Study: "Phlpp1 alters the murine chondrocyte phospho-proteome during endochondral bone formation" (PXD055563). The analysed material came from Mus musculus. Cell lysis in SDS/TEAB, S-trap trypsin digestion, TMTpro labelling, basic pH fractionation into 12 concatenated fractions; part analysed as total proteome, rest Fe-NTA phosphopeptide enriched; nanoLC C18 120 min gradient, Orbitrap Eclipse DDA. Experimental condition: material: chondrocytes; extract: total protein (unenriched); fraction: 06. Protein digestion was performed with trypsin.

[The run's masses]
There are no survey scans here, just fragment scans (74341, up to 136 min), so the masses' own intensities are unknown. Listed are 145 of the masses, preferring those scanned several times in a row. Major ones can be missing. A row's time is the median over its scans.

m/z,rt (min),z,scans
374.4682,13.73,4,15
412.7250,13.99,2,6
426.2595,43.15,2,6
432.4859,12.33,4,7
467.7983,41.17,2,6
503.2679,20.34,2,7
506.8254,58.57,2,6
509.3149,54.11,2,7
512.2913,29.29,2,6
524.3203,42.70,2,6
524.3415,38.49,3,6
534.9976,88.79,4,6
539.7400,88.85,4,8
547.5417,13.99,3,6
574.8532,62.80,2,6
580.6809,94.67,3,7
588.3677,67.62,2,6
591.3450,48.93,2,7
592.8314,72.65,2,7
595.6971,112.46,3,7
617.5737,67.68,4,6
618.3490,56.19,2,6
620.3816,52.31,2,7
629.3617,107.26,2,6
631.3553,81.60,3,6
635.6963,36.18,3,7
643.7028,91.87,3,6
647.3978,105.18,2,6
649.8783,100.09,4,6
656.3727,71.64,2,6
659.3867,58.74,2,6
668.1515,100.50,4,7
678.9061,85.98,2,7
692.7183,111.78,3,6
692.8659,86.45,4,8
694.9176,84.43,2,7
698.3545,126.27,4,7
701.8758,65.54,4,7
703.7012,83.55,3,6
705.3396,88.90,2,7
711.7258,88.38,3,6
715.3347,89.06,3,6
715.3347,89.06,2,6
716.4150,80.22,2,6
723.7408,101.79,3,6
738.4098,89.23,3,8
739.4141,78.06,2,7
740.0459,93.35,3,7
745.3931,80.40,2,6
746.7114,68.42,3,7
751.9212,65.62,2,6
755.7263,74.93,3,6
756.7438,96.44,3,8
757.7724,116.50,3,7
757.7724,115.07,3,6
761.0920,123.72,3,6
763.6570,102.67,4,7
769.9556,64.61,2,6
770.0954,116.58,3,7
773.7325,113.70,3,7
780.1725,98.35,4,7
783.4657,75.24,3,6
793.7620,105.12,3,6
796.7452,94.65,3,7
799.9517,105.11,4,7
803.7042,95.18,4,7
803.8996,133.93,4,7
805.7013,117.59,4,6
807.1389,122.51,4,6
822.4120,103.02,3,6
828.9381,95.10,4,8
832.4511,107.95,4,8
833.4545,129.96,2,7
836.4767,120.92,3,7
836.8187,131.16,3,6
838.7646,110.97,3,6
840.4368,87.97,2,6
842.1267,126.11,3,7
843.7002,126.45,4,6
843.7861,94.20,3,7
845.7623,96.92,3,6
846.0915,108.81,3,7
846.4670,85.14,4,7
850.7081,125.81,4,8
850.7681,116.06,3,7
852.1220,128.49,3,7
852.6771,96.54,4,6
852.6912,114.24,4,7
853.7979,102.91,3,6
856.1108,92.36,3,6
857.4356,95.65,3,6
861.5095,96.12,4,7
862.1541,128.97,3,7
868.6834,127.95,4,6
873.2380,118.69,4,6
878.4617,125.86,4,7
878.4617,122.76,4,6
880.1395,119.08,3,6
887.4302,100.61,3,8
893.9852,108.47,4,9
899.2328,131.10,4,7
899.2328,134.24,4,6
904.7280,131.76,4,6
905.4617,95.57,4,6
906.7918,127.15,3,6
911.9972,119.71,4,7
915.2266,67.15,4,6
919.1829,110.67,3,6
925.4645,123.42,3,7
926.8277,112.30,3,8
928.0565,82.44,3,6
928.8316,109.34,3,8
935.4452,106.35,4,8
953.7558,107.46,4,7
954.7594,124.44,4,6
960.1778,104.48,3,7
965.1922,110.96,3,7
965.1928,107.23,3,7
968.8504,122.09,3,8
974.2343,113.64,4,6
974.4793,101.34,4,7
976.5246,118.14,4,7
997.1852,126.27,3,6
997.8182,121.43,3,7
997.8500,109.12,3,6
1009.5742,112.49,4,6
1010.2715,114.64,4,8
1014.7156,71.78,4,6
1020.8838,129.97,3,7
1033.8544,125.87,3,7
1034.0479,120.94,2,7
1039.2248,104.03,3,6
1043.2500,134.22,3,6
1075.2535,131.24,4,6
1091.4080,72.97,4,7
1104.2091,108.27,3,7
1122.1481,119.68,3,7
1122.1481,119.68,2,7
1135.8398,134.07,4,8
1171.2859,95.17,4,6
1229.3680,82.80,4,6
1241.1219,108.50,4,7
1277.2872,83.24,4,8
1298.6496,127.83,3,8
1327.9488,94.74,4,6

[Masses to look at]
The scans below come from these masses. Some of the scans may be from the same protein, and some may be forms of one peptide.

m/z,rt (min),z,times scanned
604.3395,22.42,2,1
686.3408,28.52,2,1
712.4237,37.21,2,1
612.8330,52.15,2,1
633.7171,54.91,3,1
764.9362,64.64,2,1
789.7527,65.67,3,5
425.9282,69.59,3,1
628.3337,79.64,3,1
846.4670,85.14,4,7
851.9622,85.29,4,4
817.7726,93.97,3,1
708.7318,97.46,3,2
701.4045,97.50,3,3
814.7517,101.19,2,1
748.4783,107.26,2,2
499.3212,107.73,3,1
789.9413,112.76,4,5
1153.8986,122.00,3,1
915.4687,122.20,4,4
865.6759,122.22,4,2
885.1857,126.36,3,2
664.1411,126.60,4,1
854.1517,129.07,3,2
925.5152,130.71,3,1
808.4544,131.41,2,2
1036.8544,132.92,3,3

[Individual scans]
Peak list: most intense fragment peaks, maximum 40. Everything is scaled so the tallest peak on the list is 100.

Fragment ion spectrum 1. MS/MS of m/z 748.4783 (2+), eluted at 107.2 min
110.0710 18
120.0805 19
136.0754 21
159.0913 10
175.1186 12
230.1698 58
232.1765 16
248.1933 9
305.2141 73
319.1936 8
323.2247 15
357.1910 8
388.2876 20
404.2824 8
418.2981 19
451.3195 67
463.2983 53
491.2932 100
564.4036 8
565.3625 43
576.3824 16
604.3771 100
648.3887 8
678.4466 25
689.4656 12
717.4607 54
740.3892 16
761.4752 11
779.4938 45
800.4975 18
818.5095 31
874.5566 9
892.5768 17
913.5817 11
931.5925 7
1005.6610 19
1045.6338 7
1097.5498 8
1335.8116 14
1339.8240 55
Explained peaks: 451.3195 (y1); 565.3625 (y2); 678.4466 (y3); 779.4938 (y4); 892.5768 (y5); 1005.6610 (y6); 491.2932 (b1); 604.3771 (b2); 717.4607 (b3); 818.5095 (b4); 931.5925 (b5); 1045.6338 (b6); 800.4975 (b4-H2O); 913.5817 (b5-H2O); 463.2983 (a1); 576.3824 (a2); 689.4656 (a3); 159.0913 (imm. W); 305.2141 (intact tag)
Interpretation: [+304.2071]-WLITLNK[+304.2071]
P(correct): 0.99
From: Eukaryotic translation initiation factor 4E (Eif4e, P63073)

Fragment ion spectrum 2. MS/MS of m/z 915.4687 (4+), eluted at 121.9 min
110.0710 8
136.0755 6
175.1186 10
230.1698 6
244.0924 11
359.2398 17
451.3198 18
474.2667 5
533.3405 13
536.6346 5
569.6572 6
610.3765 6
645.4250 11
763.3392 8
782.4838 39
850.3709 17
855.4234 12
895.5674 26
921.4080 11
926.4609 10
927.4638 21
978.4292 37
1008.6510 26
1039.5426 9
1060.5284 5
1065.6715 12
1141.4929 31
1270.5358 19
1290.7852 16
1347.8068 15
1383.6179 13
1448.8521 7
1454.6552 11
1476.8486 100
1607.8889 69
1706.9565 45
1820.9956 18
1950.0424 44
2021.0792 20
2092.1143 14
Explained peaks: 175.1186 (y1); 359.2398 (y3); 474.2667 (y4); 763.3392 (y6); 850.3709 (y7); 921.4080 (y8); 978.4292 (y9); 1141.4929 (y10); 1270.5358 (y11); 1383.6179 (y12); 1454.6552 (y13); 645.4250 (b4); 782.4838 (b5); 895.5674 (b6); 1008.6510 (b7); 1065.6715 (b8); 533.3405 (b8(2+)); 610.3765 (b10(2+)); 1290.7852 (b11); 1347.8068 (b12); 1476.8486 (b13); 1607.8889 (b14); 1706.9565 (b15); 1820.9956 (b16); 1950.0424 (b17); 2021.0792 (b18); 2092.1143 (b19); 1448.8521 (a13); 244.0924 (NE internal); 110.0710 (imm. H); 136.0755 (imm. Y)
Interpretation: [+304.2071]-VLGAHILGPGAGEMVNEAALALEYGASC[+57.0215]EDIAR
P(correct): 0.99
From: Dihydrolipoyl dehydrogenase, mitochondrial (Dld, O08749)

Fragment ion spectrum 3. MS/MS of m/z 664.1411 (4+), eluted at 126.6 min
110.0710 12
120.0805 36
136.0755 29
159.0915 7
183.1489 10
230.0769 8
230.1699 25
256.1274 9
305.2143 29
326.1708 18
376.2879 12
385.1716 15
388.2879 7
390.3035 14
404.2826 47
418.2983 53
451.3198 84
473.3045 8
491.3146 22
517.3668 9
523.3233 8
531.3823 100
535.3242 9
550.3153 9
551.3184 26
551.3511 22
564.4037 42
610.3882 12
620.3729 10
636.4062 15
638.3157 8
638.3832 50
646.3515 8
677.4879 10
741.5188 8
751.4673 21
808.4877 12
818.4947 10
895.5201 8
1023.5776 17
Explained peaks: 451.3198 (y1); 564.4037 (y2); 677.4879 (y3); 404.2826 (b1); 491.3146 (b2); 638.3832 (b3); 751.4673 (b4); 808.4877 (b5); 895.5201 (b6); 1023.5776 (b7); 473.3045 (b2-H2O); 620.3729 (b3-H2O); 376.2879 (a1); 610.3882 (a3); 256.1274 (PSA internal); 385.1716 (PSAE internal); 120.0805 (imm. F); 305.2143 (intact tag)
Interpretation: [+304.2071]-VSFLGSQPSAEVTAVAQLLK[+304.2071]
P(correct): 0.99
From: COMM domain-containing protein 5 (Commd5, Q8R395)

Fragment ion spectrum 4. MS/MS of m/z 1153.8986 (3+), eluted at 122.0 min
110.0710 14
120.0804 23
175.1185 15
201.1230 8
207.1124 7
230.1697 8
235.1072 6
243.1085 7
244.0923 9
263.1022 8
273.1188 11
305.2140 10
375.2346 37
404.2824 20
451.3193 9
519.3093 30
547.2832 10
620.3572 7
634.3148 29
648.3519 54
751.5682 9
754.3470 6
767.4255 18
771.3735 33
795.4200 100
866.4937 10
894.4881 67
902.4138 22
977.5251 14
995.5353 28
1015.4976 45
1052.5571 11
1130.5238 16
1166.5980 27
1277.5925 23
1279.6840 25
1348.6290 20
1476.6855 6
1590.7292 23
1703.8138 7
Explained peaks: 175.1185 (y1); 375.2346 (y3); 547.2832 (y5); 634.3148 (y6); 771.3735 (y7); 902.4138 (y8); 1015.4976 (y9); 1130.5238 (y10); 1277.5925 (y11); 1348.6290 (y12); 1476.6855 (y13); 1590.7292 (y14); 1703.8138 (y15); 404.2824 (b1); 519.3093 (b2); 648.3519 (b3); 795.4200 (b4); 894.4881 (b5); 995.5353 (b6); 1052.5571 (b7); 1166.5980 (b8); 1279.6840 (b9); 754.3470 (y7-NH3); 977.5251 (b6-H2O); 620.3572 (a3); 767.4255 (a4); 866.4937 (a5); 201.1230 (VT internal); 207.1124 (SF-CO internal); 235.1072 (SF internal); 243.1085 (NQ internal); 244.0923 (DQ internal); 263.1022 (FD internal); 273.1188 (TGN internal); 110.0710 (imm. H); 120.0804 (imm. F); 305.2140 (intact tag)
Interpretation: [+304.2071]-VDEFVTGNLSFDQINQAFDLMHSGDSIR
P(correct): 0.99
From: Alcohol dehydrogenase class-3 (Adh5, P28474)

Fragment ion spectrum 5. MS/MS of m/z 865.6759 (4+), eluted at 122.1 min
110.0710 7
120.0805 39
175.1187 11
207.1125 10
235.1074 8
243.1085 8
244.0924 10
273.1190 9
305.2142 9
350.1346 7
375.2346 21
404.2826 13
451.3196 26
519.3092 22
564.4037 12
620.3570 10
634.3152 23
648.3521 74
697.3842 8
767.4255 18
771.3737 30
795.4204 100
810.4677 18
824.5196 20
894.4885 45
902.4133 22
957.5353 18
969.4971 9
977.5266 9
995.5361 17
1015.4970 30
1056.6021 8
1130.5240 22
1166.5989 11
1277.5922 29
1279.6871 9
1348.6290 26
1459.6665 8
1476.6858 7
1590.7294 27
Same neutral mass as scan 4, in a different charge state and at about the same time. The peaks in common include that scan's y7, y8, y9, y10, y11, y12, y13 and y14.
Explained peaks: 175.1187 (y1); 375.2346 (y3); 634.3152 (y6); 771.3737 (y7); 902.4133 (y8); 1015.4970 (y9); 1130.5240 (y10); 1277.5922 (y11); 1348.6290 (y12); 1476.6858 (y13); 1590.7294 (y14); 404.2826 (b1); 519.3092 (b2); 648.3521 (b3); 795.4204 (b4); 894.4885 (b5); 995.5361 (b6); 1166.5989 (b8); 1279.6871 (b9); 1459.6665 (y13-NH3); 977.5266 (b6-H2O); 620.3570 (a3); 767.4255 (a4); 207.1125 (SF-CO internal); 235.1074 (SF internal); 243.1085 (NQ internal); 244.0924 (DQ internal); 273.1190 (TGN internal); 350.1346 (SFD internal); 110.0710 (imm. H); 120.0805 (imm. F); 305.2142 (intact tag)
Interpretation: [+304.2071]-VDEFVTGNLSFDQINQAFDLMHSGDSIR
P(correct): 0.99
From: Alcohol dehydrogenase class-3 (Adh5, P28474)
Probable second peptide in the scan: [+304.2071]-ATYGLFVGSSGSLDLPYLK[+304.2071] (3+), giving 451.3196 (y1); 564.4037 (y2); 697.3842 (b4); 810.4677 (b5); 824.5196 (y4); 957.5353 (b6); 1056.6021 (b7)

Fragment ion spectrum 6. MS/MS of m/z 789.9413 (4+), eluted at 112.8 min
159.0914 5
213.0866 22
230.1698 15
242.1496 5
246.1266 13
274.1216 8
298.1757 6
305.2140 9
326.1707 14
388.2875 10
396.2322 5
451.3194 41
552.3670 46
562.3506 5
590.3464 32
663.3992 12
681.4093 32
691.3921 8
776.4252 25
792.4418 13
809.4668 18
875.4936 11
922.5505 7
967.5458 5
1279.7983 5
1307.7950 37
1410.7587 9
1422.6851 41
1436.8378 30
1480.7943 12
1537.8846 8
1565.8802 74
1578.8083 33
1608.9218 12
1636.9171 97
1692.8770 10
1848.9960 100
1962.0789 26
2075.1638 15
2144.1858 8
Explained peaks: 451.3194 (y1); 552.3670 (y2); 681.4093 (y3); 809.4668 (y4); 922.5505 (y5); 590.3464 (b3); 776.4252 (b4); 875.4936 (b5); 1307.7950 (b6); 1436.8378 (b7); 1565.8802 (b8); 1636.9171 (b9); 1848.9960 (b11); 1962.0789 (b12); 2075.1638 (b13); 663.3992 (y3-H2O); 792.4418 (y4-NH3); 396.2322 (y4-H2O(2+)); 562.3506 (a3); 1279.7983 (a6); 1537.8846 (a8); 1608.9218 (a9); 213.0866 (PD internal); 242.1496 (LQ internal); 246.1266 (LC[+57.0215]-CO internal); 274.1216 (LC[+57.0215] internal); 326.1707 (PDI internal); 691.3921 (K[+304.2071]EE internal); 159.0914 (imm. W); 305.2140 (intact tag)
Interpretation: [+304.2071]-GLDWVK[+304.2071]EEAPDILC[+57.0215]LQETK[+304.2071]
P(correct): 0.99
From: DNA repair nuclease/redox regulator APEX1 (Apex1, P28352)

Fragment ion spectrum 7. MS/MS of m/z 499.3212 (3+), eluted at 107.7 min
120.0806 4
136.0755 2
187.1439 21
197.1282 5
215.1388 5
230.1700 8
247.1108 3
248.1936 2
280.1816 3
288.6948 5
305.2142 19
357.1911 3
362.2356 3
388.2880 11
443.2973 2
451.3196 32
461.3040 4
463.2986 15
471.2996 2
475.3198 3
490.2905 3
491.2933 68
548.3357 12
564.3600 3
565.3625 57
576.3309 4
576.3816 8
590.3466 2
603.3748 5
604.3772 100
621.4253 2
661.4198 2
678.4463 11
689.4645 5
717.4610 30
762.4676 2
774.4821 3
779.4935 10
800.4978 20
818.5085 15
Same neutral mass as scan 1, at another charge. Shared peaks include scan 1's b1, b2, b3, b4, y1, y2, y3 and y4.
Explained peaks: 451.3196 (y1); 565.3625 (y2); 678.4463 (y3); 779.4935 (y4); 491.2933 (b1); 604.3772 (b2); 717.4610 (b3); 818.5085 (b4); 548.3357 (y2-NH3); 661.4198 (y3-NH3); 762.4676 (y4-NH3); 800.4978 (b4-H2O); 463.2986 (a1); 576.3816 (a2); 689.4645 (a3); 187.1439 (IT-CO internal); 197.1282 (IT-H2O internal); 215.1388 (IT internal); 305.2142 (intact tag)
Interpretation: [+304.2071]-WLITLNK[+304.2071]
P(correct): 0.98
From: Eukaryotic translation initiation factor 4E (Eif4e, P63073)

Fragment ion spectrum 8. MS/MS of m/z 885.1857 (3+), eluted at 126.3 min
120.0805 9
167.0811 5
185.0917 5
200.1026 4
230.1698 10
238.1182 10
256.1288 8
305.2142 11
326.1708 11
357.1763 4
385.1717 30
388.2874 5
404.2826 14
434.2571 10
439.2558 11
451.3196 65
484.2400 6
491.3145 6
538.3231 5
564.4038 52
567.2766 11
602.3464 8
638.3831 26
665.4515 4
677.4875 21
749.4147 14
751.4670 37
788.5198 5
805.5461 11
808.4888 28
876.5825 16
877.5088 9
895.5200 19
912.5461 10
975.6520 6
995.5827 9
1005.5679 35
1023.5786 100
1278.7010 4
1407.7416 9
The same neutral mass as scan 3, at another charge and at about the same time. The peaks in common include scan 3's b3, b4, b5, b6, b7, y1, y2 and y3.
Explained peaks: 451.3196 (y1); 564.4038 (y2); 677.4875 (y3); 805.5461 (y4); 876.5825 (y5); 975.6520 (y6); 404.2826 (b1); 491.3145 (b2); 638.3831 (b3); 751.4670 (b4); 808.4888 (b5); 895.5200 (b6); 1023.5786 (b7); 1278.7010 (b10); 1407.7416 (b11); 788.5198 (y4-NH3); 877.5088 (b6-H2O); 1005.5679 (b7-H2O); 995.5827 (a7); 167.0811 (PS-H2O internal); 185.0917 (PS internal); 200.1026 (AQ internal); 238.1182 (PSA-H2O internal); 256.1288 (PSA internal); 385.1717 (PSAE internal); 484.2400 (PSAEV internal); 120.0805 (imm. F); 305.2142 (intact tag)
Interpretation: [+304.2071]-VSFLGSQPSAEVTAVAQLLK[+304.2071]
P(correct): 0.99
From: COMM domain-containing protein 5 (Commd5, Q8R395)

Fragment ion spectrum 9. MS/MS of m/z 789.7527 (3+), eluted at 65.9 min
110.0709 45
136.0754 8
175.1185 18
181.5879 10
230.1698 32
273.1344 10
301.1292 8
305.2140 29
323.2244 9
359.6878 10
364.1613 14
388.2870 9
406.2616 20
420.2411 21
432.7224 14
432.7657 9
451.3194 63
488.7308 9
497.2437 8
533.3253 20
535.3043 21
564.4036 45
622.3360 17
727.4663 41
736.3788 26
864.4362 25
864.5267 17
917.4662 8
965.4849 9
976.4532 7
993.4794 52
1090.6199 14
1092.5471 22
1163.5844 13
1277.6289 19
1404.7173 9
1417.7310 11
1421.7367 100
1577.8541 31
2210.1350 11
Explained peaks: 451.3194 (y1); 564.4036 (y2); 727.4663 (y3); 864.5267 (y4); 432.7657 (y4(2+)); 1090.6199 (y6); 406.2616 (b1); 535.3043 (b2); 622.3360 (b3); 736.3788 (b4); 864.4362 (b5); 993.4794 (b6); 1092.5471 (b7); 1163.5844 (b8); 1277.6289 (b9); 976.4532 (b6-NH3); 965.4849 (a6); 273.1344 (HY-CO internal); 301.1292 (HY internal); 364.1613 (PEH internal); 110.0709 (imm. H); 136.0754 (imm. Y); 305.2140 (intact tag)
Interpretation: [+304.2071]-TESNQEVANPEHYIK[+304.2071]
P(correct): 0.99
From: Eukaryotic translation initiation factor 4E (Eif4e, P63073)

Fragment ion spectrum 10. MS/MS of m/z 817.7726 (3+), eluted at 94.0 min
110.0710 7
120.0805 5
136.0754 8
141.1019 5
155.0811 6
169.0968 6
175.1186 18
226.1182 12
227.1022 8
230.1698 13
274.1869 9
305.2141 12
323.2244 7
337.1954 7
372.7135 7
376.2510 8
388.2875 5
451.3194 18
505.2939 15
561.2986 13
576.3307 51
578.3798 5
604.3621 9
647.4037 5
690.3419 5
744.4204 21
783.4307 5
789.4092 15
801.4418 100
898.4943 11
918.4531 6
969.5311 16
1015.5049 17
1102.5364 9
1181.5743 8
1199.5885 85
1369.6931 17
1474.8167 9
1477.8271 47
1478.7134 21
Explained peaks: 175.1186 (y1); 561.2986 (y5); 690.3419 (y6); 789.4092 (y7); 918.4531 (y8); 1015.5049 (y9); 1102.5364 (y10); 1199.5885 (y11); 1369.6931 (y13); 376.2510 (b1); 505.2939 (b2); 576.3307 (b3); 744.4204 (b5); 801.4418 (b6); 898.4943 (b7); 969.5311 (b8); 1181.5743 (y11-H2O); 783.4307 (b6-H2O); 141.1019 (AP-CO internal); 155.0811 (GP internal); 169.0968 (AP internal); 226.1182 (PAG internal); 227.1022 (PE internal); 305.2141 (intact tag)
Interpretation: [+304.2071]-AEAPAGPALGLPSPEVESGLER
P(correct): 0.99
From: Nuclear cap-binding protein subunit 3 (Ncbp3, Q8BZR9)

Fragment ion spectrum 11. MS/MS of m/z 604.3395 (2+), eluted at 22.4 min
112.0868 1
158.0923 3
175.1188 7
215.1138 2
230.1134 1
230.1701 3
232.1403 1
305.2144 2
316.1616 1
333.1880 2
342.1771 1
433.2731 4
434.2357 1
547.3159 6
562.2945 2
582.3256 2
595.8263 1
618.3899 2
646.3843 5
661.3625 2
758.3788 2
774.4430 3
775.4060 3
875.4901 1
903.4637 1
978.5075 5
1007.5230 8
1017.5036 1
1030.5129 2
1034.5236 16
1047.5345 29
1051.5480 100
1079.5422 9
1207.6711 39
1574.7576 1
Explained peaks: 175.1188 (y1); 232.1403 (y2); 333.1880 (y3); 434.2357 (y4); 562.2945 (y5); 661.3625 (y6); 775.4060 (y7); 433.2731 (b1); 547.3159 (b2); 646.3843 (b3); 774.4430 (b4); 875.4901 (b5); 158.0923 (y1-NH3); 215.1138 (y2-NH3); 316.1616 (y3-NH3); 758.3788 (y7-NH3); 618.3899 (a3); 595.8263 (precursor-NH3(2+)); 1207.6711 (precursor); 112.0868 (imm. R-NH3); 305.2144 (intact tag)
Interpretation: [+304.2071]-QNVQTTGR
P(correct): 0.99
From: FMR1-interacting protein NUFIP1 (Nufip1, Q9QXX8)

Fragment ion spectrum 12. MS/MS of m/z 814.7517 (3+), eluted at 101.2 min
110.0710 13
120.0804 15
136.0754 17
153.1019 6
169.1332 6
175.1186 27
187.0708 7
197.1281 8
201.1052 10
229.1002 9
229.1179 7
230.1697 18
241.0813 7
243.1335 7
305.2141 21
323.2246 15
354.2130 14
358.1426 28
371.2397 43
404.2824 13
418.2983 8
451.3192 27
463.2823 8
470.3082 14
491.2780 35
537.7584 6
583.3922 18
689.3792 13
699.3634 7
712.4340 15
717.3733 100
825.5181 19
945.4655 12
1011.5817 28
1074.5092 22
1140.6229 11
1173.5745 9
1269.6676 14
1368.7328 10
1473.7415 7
Explained peaks: 175.1186 (y1); 371.2397 (y3); 470.3082 (y4); 583.3922 (y5); 712.4340 (y6); 825.5181 (y7); 1011.5817 (y9); 1140.6229 (y10); 1269.6676 (y11); 1368.7328 (y12); 491.2780 (b2); 717.3733 (b4); 945.4655 (b6); 1074.5092 (b7); 1173.5745 (b8); 354.2130 (y3-NH3); 699.3634 (b4-H2O); 463.2823 (a2); 689.3792 (a4); 169.1332 (VP-CO internal); 187.0708 (EG internal); 197.1281 (VP internal); 201.1052 (PM-CO internal); 229.1002 (PM internal); 229.1179 (EV internal); 243.1335 (EL internal); 358.1426 (EPM internal); 305.2141 (intact tag)
Interpretation: [+304.2071]-GEPEPMEVEEGELEIVPVR
P(correct): 0.99
From: Nuclear cap-binding protein subunit 3 (Ncbp3, Q8BZR9)

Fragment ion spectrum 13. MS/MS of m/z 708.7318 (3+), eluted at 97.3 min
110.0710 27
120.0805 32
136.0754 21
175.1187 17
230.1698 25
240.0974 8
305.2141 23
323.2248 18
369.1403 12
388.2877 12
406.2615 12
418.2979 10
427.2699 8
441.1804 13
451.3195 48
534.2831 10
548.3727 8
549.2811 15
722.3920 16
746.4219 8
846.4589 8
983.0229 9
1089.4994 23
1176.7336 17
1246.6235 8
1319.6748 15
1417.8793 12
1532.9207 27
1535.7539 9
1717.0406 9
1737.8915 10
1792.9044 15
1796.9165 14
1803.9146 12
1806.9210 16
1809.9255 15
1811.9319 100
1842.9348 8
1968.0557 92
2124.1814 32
Explained peaks: 451.3195 (y1); 406.2615 (b1); 1246.6235 (b8); 2124.1814 (precursor); 136.0754 (imm. Y); 305.2141 (intact tag)
Interpretation: [+304.2071]-TLEGIQYDNSLLK[+304.2071], carrying a sodium ion in place of a proton (+21.982 Da) at an undetermined site
P(correct): 0.40
From: Inhibitor of nuclear factor kappa-B kinase-interacting protein (Ikbip, Q9DBZ1), if the peptide is right

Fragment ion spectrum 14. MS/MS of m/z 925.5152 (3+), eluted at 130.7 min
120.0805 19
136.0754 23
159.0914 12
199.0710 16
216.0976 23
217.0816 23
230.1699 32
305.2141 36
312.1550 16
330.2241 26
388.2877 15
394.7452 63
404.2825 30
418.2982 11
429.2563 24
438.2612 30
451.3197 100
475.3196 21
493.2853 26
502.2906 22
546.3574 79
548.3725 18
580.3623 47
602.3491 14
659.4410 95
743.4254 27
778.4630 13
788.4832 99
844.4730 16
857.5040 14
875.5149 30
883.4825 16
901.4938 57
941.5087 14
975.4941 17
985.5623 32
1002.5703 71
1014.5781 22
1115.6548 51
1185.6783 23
Explained peaks: 451.3197 (y1); 580.3623 (y2); 743.4254 (y3); 844.4730 (y4); 901.4938 (y5); 1014.5781 (y6); 404.2825 (b1); 475.3196 (b2); 546.3574 (b3); 659.4410 (b4); 788.4832 (b5); 875.5149 (b6); 883.4825 (y5-H2O); 941.5087 (y14-H2O(2+)); 857.5040 (b6-H2O); 985.5623 (b7-H2O); 1185.6783 (b9-H2O); 199.0710 (ES-H2O internal); 216.0976 (SQ internal); 217.0816 (ES internal); 136.0754 (imm. Y); 305.2141 (intact tag)
Interpretation: [+304.2071]-VAALESQISEVSELLGTYEK[+304.2071]
P(correct): 0.99
From: GRIP and coiled-coil domain-containing protein 1 (Gcc1, Q9D4H2)

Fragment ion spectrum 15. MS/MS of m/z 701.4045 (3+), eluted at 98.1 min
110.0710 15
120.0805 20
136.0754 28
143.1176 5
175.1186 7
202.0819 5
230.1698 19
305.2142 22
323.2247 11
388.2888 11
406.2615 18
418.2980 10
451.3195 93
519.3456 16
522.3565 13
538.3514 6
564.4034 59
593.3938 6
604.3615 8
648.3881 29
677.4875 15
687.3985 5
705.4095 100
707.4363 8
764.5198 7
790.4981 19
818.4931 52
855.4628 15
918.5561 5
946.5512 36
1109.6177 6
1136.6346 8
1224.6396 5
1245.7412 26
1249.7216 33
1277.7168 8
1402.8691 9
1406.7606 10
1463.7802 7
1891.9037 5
Explained peaks: 451.3195 (y1); 564.4034 (y2); 677.4875 (y3); 764.5198 (y4); 406.2615 (b1); 519.3456 (b2); 648.3881 (b3); 705.4095 (b4); 818.4931 (b5); 946.5512 (b6); 1109.6177 (b7); 1224.6396 (b8); 687.3985 (b4-H2O); 790.4981 (a5); 918.5561 (a6); 202.0819 (NS internal); 136.0754 (imm. Y); 305.2142 (intact tag)
Interpretation: [+304.2071]-TLEGIQYDNSLLK[+304.2071]
P(correct): 0.99
From: Inhibitor of nuclear factor kappa-B kinase-interacting protein (Ikbip, Q9DBZ1)

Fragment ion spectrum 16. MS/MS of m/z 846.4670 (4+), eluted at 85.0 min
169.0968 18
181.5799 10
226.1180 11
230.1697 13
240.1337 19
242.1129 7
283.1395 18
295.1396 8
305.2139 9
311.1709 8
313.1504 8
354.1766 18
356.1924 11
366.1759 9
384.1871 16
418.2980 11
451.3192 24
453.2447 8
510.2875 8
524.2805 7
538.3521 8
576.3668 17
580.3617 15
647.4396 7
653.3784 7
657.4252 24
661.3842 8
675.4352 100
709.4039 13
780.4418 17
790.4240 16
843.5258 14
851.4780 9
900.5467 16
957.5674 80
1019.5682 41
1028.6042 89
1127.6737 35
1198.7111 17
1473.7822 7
Explained peaks: 451.3192 (y1); 580.3617 (y2); 709.4039 (y3); 780.4418 (y4); 851.4780 (y5); 1019.5682 (y7); 510.2875 (y7(2+)); 1473.7822 (y13); 418.2980 (b1); 576.3668 (b3); 675.4352 (b4); 843.5258 (b6); 900.5467 (b7); 957.5674 (b8); 1028.6042 (b9); 1127.6737 (b10); 1198.7111 (b11); 453.2447 (y6-NH3(2+)); 657.4252 (b4-H2O); 647.4396 (a4); 169.0968 (PA internal); 226.1180 (PAG internal); 240.1337 (AAP internal); 242.1129 (PGS internal); 283.1395 (PAGG internal); 311.1709 (AAPA internal); 313.1504 (APGS internal); 354.1766 (PAGGA internal); 384.1871 (PGSAA internal); 305.2139 (intact tag)
Interpretation: [+304.2071]-LASVPAGGAVAVSAAPGSAAPAAGSAPAAAEEK[+304.2071]
P(correct): 0.99
From: Large ribosomal subunit protein P2 (Rplp2, P99027)

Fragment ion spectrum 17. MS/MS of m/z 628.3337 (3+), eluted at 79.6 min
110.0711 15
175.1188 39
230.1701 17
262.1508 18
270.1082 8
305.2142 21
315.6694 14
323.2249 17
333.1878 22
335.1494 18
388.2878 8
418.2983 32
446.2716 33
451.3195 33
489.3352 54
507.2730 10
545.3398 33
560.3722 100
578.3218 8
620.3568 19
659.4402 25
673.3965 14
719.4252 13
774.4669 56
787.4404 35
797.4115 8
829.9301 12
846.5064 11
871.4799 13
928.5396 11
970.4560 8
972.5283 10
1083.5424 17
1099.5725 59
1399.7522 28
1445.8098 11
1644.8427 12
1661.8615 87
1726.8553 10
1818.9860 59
Explained peaks: 175.1188 (y1); 262.1508 (y2); 507.2730 (b2); 620.3568 (b3); 719.4252 (b4); 1399.7522 (y12-CH4SO); 305.2142 (intact tag)
Interpretation: [+304.2071]-DSIVLELDREM[+15.9949]SR
P(correct): 0.90
From: Coatomer subunit epsilon (Cope, O89079)
Probable second peptide in the scan: [+304.2071]-LAAVDATM[+15.9949]NQVLASR (3+), giving 333.1878 (y3); 446.2716 (y4); 489.3352 (b2); 545.3398 (y5); 560.3722 (b3); 659.4402 (b4); 673.3965 (y6); 774.4669 (b5); 787.4404 (y7)

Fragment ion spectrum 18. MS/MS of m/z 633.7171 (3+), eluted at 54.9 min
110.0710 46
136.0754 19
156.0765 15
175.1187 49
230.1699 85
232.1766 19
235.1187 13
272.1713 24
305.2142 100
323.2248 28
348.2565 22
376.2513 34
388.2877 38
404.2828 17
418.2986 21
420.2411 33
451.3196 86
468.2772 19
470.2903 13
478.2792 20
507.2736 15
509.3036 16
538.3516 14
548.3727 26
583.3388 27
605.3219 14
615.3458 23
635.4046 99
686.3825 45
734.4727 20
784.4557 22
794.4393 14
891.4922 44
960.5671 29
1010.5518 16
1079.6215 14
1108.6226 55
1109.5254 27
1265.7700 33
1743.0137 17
Explained peaks: 451.3196 (y1); 538.3516 (y2); 635.4046 (y3); 734.4727 (y4); 960.5671 (y6); 420.2411 (b1); 507.2736 (b2); 470.2903 (b3(2+)); 583.3388 (b5(2+)); 305.2142 (intact tag)
Interpretation: [+304.2071]-DSK[+304.2071]PEVPSK[+304.2071]
P(correct): 0.99
From: FMR1-interacting protein NUFIP1 (Nufip1, Q9QXX8)

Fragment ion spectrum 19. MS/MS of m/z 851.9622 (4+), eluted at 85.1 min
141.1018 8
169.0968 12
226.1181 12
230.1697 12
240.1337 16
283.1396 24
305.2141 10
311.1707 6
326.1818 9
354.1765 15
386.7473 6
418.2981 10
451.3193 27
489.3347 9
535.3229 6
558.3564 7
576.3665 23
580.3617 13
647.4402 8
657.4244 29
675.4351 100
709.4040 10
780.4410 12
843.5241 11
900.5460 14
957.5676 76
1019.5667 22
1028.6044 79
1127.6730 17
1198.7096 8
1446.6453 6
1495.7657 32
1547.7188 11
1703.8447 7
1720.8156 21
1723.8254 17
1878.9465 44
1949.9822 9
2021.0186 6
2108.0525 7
Explained peaks: none made
Interpretation: unidentified

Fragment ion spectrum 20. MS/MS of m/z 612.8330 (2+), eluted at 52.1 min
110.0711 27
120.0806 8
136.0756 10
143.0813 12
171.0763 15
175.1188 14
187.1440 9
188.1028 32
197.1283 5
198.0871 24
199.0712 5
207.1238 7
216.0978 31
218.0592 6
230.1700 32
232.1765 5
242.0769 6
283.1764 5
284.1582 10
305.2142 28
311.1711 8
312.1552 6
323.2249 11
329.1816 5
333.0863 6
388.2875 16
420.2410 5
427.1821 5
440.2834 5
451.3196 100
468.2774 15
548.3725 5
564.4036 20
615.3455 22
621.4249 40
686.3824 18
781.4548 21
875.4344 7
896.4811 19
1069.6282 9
Explained peaks: 451.3196 (y1); 564.4036 (y2); 621.4249 (y3); 781.4548 (y4); 896.4811 (y5); 216.0978 (b2); 329.1816 (b3); 198.0871 (b2-H2O); 199.0712 (b2-NH3); 311.1711 (b3-H2O); 312.1552 (b3-NH3); 427.1821 (b4-NH3); 188.1028 (a2); 218.0592 (C[+57.0215]G internal); 333.0863 (DC[+57.0215]G internal); 305.2142 (intact tag)
Interpretation: NTLDC[+57.0215]GLK[+304.2071]
P(correct): 0.99
From: Tricarboxylate transport protein, mitochondrial (Slc25a1, Q8JZU2)

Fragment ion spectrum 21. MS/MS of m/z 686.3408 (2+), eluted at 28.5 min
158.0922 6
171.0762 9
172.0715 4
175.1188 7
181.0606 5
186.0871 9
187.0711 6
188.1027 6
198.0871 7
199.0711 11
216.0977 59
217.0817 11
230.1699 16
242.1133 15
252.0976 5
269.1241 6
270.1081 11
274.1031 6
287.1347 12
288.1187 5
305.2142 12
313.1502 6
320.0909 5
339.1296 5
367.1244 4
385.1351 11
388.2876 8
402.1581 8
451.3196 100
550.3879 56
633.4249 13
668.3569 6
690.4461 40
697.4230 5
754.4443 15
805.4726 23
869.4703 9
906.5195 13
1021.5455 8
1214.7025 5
Explained peaks: 451.3196 (y1); 550.3879 (y2); 697.4230 (y3); 754.4443 (y4); 869.4703 (y5); 216.0977 (b2); 287.1347 (b3); 402.1581 (b4); 633.4249 (y3-CH4SO); 690.4461 (y4-CH4SO); 805.4726 (y5-CH4SO); 906.5195 (y6-CH4SO); 1021.5455 (y7-CH4SO); 198.0871 (b2-H2O); 199.0711 (b2-NH3); 269.1241 (b3-H2O); 270.1081 (b3-NH3); 385.1351 (b4-NH3); 188.1027 (a2); 158.0922 (NA-CO internal); 186.0871 (NA internal); 187.0711 (AD internal); 217.0817 (DT internal); 274.1031 (TDG internal); 288.1187 (ADT internal); 320.0909 (DGM[+15.9949] internal); 305.2142 (intact tag)
Interpretation: TNADTDGM[+15.9949]VK[+304.2071]
P(correct): 0.99
From: Dihydrolipoyl dehydrogenase, mitochondrial (Dld, O08749)

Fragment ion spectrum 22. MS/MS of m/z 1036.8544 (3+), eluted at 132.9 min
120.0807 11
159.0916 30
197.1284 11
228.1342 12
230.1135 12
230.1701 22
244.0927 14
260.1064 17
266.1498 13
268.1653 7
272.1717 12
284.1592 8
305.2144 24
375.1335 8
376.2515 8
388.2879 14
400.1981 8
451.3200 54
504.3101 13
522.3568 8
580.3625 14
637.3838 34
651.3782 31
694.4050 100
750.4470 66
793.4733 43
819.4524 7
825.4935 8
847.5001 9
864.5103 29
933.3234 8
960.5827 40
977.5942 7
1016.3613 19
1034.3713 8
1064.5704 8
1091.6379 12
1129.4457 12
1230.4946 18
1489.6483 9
Explained peaks: 451.3200 (y1); 580.3625 (y2); 637.3838 (y3); 694.4050 (y4); 793.4733 (y5); 864.5103 (y6); 977.5942 (y7); 1091.6379 (y8); 260.1064 (b2); 375.1335 (b3); 933.3234 (b8); 1034.3713 (b9); 1489.6483 (b13); 1016.3613 (b9-H2O); 1129.4457 (b10-H2O); 1230.4946 (b11-H2O); 228.1342 (NL internal); 230.1135 (TQ internal); 244.0927 (QD internal); 400.1981 (WVN internal); 159.0916 (imm. W); 305.2144 (intact tag)
Interpretation: MQDQDEDATLTQLATAWVNLAVGGEK[+304.2071]
P(correct): 0.99
From: Coatomer subunit epsilon (Cope, O89079)

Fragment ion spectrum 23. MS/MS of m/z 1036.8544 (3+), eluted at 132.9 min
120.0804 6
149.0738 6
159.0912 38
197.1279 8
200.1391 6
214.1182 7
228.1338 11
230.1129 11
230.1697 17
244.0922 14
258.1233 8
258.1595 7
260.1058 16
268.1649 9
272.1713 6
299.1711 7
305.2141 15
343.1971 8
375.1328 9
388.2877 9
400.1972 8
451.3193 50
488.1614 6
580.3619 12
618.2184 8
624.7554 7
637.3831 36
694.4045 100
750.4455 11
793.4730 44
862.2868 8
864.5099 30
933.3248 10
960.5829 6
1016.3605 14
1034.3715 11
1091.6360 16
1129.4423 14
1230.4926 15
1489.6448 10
The same precursor as scan 22 and at about the same time. The peaks in common include scan 22's b13, y1, y2, y3, y4, y5, y6 and y8.
Explained peaks: 451.3193 (y1); 580.3619 (y2); 637.3831 (y3); 694.4045 (y4); 793.4730 (y5); 864.5099 (y6); 1091.6360 (y8); 260.1058 (b2); 375.1328 (b3); 618.2184 (b5); 862.2868 (b7); 933.3248 (b8); 1034.3715 (b9); 1489.6448 (b13); 1016.3605 (b9-H2O); 1129.4423 (b10-H2O); 1230.4926 (b11-H2O); 200.1391 (NL-CO internal); 214.1182 (VN internal); 228.1338 (NL internal); 230.1129 (TQ internal); 244.0922 (QD internal); 258.1233 (AW internal); 299.1711 (NLA internal); 343.1971 (LTQ internal); 400.1972 (WVN internal); 488.1614 (DQDE internal); 159.0912 (imm. W); 305.2141 (intact tag)
Interpretation: MQDQDEDATLTQLATAWVNLAVGGEK[+304.2071]
P(correct): 0.99
From: Coatomer subunit epsilon (Cope, O89079)

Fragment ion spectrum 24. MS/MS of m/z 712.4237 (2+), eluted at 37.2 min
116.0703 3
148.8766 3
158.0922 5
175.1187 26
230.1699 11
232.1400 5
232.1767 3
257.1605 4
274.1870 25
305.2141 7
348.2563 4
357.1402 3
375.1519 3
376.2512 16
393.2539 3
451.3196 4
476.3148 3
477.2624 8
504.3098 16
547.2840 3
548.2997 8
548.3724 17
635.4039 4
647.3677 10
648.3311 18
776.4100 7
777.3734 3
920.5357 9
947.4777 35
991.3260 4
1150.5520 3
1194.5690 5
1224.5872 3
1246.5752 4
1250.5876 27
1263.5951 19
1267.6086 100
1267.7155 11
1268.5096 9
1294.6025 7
Explained peaks: 451.3196 (y1); 548.3724 (y2); 635.4039 (y3); 920.5357 (y6); 376.2512 (b1); 504.3098 (b2); 348.2563 (a1); 476.3148 (a2); 305.2141 (intact tag)
Interpretation: [+304.2071]-AQPSTSPK[+304.2071]
P(correct): 0.99
From: Cytoplasmic 60S subunit biogenesis factor ZNF622 (Znf622, Q91VY9)
Probable second peptide in the scan: [+304.2071]-GDAVETGSEVR (2+), giving 175.1187 (y1); 274.1870 (y2); 477.2624 (b2); 547.2840 (y5); 548.2997 (b3); 647.3677 (b4); 648.3311 (y6); 776.4100 (b5); 777.3734 (y7); 947.4777 (y9); 1150.5520 (b9)

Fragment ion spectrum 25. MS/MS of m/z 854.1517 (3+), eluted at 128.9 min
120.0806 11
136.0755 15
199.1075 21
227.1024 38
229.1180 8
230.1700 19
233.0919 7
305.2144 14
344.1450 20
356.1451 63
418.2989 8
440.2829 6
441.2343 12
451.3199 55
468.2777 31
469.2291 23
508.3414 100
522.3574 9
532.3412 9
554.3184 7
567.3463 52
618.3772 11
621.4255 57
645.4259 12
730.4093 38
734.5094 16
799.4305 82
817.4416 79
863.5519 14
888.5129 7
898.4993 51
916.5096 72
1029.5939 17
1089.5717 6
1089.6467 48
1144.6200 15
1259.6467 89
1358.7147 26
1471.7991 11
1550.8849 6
Explained peaks: 451.3199 (y1); 508.3414 (y2); 621.4255 (y3); 734.5094 (y4); 863.5519 (y5); 1089.6467 (y7); 468.2777 (b1); 567.3463 (b2); 730.4093 (b3); 817.4416 (b4); 916.5096 (b5); 1029.5939 (b6); 1144.6200 (b7); 1259.6467 (b8); 1358.7147 (b9); 1471.7991 (b10); 799.4305 (b4-H2O); 898.4993 (b5-H2O); 440.2829 (a1); 888.5129 (a5); 199.1075 (PE-CO internal); 227.1024 (PE internal); 229.1180 (LD internal); 344.1450 (LDD internal); 356.1451 (PEE internal); 469.2291 (IPEE internal); 136.0755 (imm. Y); 305.2144 (intact tag)
Interpretation: [+304.2071]-YVYSVLDDVIPEEILGK[+304.2071]
P(correct): 0.99
From: Dual specificity mitogen-activated protein kinase kinase 4 (Map2k4, P47809)

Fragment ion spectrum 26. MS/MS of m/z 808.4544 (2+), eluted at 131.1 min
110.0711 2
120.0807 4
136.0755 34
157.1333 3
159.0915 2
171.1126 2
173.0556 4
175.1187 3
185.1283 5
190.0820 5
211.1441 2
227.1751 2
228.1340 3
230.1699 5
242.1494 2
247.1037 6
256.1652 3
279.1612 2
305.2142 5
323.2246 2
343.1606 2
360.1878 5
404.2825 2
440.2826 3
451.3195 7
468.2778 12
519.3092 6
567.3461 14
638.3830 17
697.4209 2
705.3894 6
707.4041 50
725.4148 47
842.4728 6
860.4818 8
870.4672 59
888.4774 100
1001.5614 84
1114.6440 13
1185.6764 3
Explained peaks: 190.0820 (y2); 247.1037 (y3); 360.1878 (y4); 468.2778 (b1); 567.3461 (b2); 638.3830 (b3); 725.4148 (b4); 888.4774 (b5); 1001.5614 (b6); 1114.6440 (b7); 1185.6764 (b8); 173.0556 (y2-NH3); 343.1606 (y4-NH3); 707.4041 (b4-H2O); 870.4672 (b5-H2O); 440.2826 (a1); 697.4209 (a4); 860.4818 (a5); 157.1333 (LA-CO internal); 171.1126 (VA internal); 185.1283 (LA internal); 227.1751 (LL internal); 228.1340 (LGG internal); 242.1494 (ALG internal); 256.1652 (LAA internal); 136.0755 (imm. Y); 305.2142 (intact tag)
Interpretation: [+304.2071]-YVASYLLAALGGN
P(correct): 0.99
From: Large ribosomal subunit protein P2 (Rplp2, P99027)

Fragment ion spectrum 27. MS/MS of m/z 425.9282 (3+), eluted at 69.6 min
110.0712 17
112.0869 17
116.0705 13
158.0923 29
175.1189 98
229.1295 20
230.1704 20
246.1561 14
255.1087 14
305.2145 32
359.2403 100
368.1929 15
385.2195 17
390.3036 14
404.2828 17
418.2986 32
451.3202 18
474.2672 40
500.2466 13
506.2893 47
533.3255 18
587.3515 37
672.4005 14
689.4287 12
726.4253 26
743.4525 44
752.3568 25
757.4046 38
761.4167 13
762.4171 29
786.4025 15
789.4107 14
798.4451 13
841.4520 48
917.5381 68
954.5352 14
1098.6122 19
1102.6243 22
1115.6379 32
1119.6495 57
Explained peaks: 175.1189 (y1); 246.1561 (y2); 359.2403 (y3); 474.2672 (y4); 587.3515 (y5); 743.4525 (y6); 418.2986 (b1); 533.3255 (b2); 689.4287 (b3); 917.5381 (b5); 158.0923 (y1-NH3); 229.1295 (y2-NH3); 726.4253 (y6-NH3); 841.4520 (y7-NH3); 672.4005 (b3-NH3); 390.3036 (a1); 385.2195 (DRL internal); 500.2466 (DRLD internal); 112.0869 (imm. R-NH3); 305.2145 (intact tag)
Interpretation: [+304.2071]-LDRLDLAR
P(correct): 0.99
From: Coatomer subunit epsilon (Cope, O89079)

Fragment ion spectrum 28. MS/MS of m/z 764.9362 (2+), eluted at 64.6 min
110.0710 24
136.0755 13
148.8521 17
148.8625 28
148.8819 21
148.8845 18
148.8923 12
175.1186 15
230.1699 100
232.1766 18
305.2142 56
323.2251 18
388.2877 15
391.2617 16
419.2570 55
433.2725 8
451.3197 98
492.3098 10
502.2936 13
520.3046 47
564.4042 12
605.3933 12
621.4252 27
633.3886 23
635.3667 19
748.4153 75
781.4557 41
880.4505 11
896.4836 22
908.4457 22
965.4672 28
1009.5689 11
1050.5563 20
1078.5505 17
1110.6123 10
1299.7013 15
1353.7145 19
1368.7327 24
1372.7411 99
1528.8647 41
Relative to scan 20, the neutral mass is about 304.21 Da heavier. Shared peaks include that scan's y1, y2, y3, y4 and y5. Shifted by that mass: scan 20's b2 to 520.3046, b3 to 633.3886.
Explained peaks: 451.3197 (y1); 564.4042 (y2); 621.4252 (y3); 781.4557 (y4); 896.4836 (y5); 1009.5689 (y6); 1110.6123 (y7); 419.2570 (b1); 520.3046 (b2); 633.3886 (b3); 748.4153 (b4); 908.4457 (b5); 965.4672 (b6); 1078.5505 (b7); 502.2936 (b2-H2O); 391.2617 (a1); 492.3098 (a2); 605.3933 (a3); 880.4505 (a5); 1050.5563 (a7); 1528.8647 (precursor); 305.2142 (intact tag)
Interpretation: [+304.2071]-NTLDC[+57.0215]GLK[+304.2071]
P(correct): 0.99
From: Tricarboxylate transport protein, mitochondrial (Slc25a1, Q8JZU2)

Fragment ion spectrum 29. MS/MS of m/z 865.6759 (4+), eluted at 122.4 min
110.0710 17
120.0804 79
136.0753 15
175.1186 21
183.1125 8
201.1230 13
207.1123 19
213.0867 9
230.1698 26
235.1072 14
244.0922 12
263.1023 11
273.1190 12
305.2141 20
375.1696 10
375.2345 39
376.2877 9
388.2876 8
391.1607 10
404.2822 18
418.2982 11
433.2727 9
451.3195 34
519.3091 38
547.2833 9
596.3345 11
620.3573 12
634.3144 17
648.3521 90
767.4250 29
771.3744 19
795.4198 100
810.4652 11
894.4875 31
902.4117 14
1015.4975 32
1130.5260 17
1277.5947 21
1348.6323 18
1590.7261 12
Same precursor as scan 5 and at about the same time. Shared peaks include that scan's y6, y7, y8, y9, y10, y11, y12 and y14.
Explained peaks: 175.1186 (y1); 375.2345 (y3); 547.2833 (y5); 634.3144 (y6); 771.3744 (y7); 902.4117 (y8); 1015.4975 (y9); 1130.5260 (y10); 1277.5947 (y11); 1348.6323 (y12); 1590.7261 (y14); 404.2822 (b1); 519.3091 (b2); 648.3521 (b3); 795.4198 (b4); 894.4875 (b5); 376.2877 (a1); 620.3573 (a3); 767.4250 (a4); 183.1125 (VT-H2O internal); 201.1230 (VT internal); 207.1123 (SF-CO internal); 235.1072 (SF internal); 244.0922 (DQ internal); 263.1023 (FD internal); 273.1190 (TGN internal); 391.1607 (FDQ internal); 110.0710 (imm. H); 120.0804 (imm. F); 305.2141 (intact tag)
Interpretation: [+304.2071]-VDEFVTGNLSFDQINQAFDLMHSGDSIR
P(correct): 0.99
From: Alcohol dehydrogenase class-3 (Adh5, P28474)

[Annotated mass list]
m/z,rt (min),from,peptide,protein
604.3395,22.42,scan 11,[+304.2071]-QNVQTTGR,Nufip1
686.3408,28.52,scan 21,TNADTDGM[+15.9949]VK[+304.2071],Dld
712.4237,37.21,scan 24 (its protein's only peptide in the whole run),[+304.2071]-AQPSTSPK[+304.2071],Znf622 (rests on one peptide)
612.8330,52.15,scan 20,NTLDC[+57.0215]GLK[+304.2071],Slc25a1
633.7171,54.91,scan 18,[+304.2071]-DSK[+304.2071]PEVPSK[+304.2071],Nufip1
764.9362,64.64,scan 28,[+304.2071]-NTLDC[+57.0215]GLK[+304.2071],Slc25a1
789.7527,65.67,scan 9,[+304.2071]-TESNQEVANPEHYIK[+304.2071],Eif4e
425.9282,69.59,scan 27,[+304.2071]-LDRLDLAR,Cope
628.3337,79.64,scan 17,[+304.2071]-DSIVLELDREM[+15.9949]SR,Cope
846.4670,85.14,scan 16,[+304.2071]-LASVPAGGAVAVSAAPGSAAPAAGSAPAAAEEK[+304.2071],Rplp2
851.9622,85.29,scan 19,no label,-
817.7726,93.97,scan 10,[+304.2071]-AEAPAGPALGLPSPEVESGLER,Ncbp3
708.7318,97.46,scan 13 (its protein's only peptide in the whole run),"[+304.2071]-TLEGIQYDNSLLK[+304.2071], carrying a sodium ion in place of a proton (+21.982 Da) at an undetermined site (only a guess)","Ikbip, if the peptide is right (rests on one peptide)"
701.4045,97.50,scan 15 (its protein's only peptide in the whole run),[+304.2071]-TLEGIQYDNSLLK[+304.2071],Ikbip (rests on one peptide)
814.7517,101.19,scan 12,[+304.2071]-GEPEPMEVEEGELEIVPVR,Ncbp3
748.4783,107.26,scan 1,[+304.2071]-WLITLNK[+304.2071],Eif4e
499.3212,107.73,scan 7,[+304.2071]-WLITLNK[+304.2071],Eif4e
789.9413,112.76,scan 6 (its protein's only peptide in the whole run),[+304.2071]-GLDWVK[+304.2071]EEAPDILC[+57.0215]LQETK[+304.2071],Apex1 (rests on one peptide)
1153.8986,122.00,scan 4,[+304.2071]-VDEFVTGNLSFDQINQAFDLMHSGDSIR,Adh5
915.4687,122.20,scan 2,[+304.2071]-VLGAHILGPGAGEMVNEAALALEYGASC[+57.0215]EDIAR,Dld
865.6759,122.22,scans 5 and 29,[+304.2071]-VDEFVTGNLSFDQINQAFDLMHSGDSIR,Adh5
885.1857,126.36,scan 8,[+304.2071]-VSFLGSQPSAEVTAVAQLLK[+304.2071],Commd5
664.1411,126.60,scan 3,[+304.2071]-VSFLGSQPSAEVTAVAQLLK[+304.2071],Commd5
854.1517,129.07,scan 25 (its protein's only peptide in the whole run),[+304.2071]-YVYSVLDDVIPEEILGK[+304.2071],Map2k4 (rests on one peptide)
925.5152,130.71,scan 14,[+304.2071]-VAALESQISEVSELLGTYEK[+304.2071],Gcc1
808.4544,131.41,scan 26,[+304.2071]-YVASYLLAALGGN,Rplp2
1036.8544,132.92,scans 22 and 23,MQDQDEDATLTQLATAWVNLAVGGEK[+304.2071],Cope

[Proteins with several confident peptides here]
- Scans 1, 7 and 9: 2 peptides of Eukaryotic translation initiation factor 4E (Eif4e, P63073). These scans cover residues 22-36 and 113-119 of its 217 residues.
- Scans 2 and 21: 2 peptides of Dihydrolipoyl dehydrogenase, mitochondrial (Dld, O08749). These scans cover residues 431-440 and 450-482 of its 509 residues.
- Scans 10 and 12: 2 peptides of Nuclear cap-binding protein subunit 3 (Ncbp3, Q8BZR9). These scans cover residues 13-53 of its 615 residues.
- Scans 11 and 18: 2 peptides of FMR1-interacting protein NUFIP1 (Nufip1, Q9QXX8). These scans cover residues 309-317 and 397-404 of its 484 residues.
- Scans 16 and 26: 2 peptides of Large ribosomal subunit protein P2 (Rplp2, P99027). These scans cover residues 3-15 and 62-94 of its 115 residues.
- Scans 17, 22, 23 and 27: 3 peptides of Coatomer subunit epsilon (Cope, O89079). These scans cover residues 98-110, 159-166 and 172-197 of its 308 residues.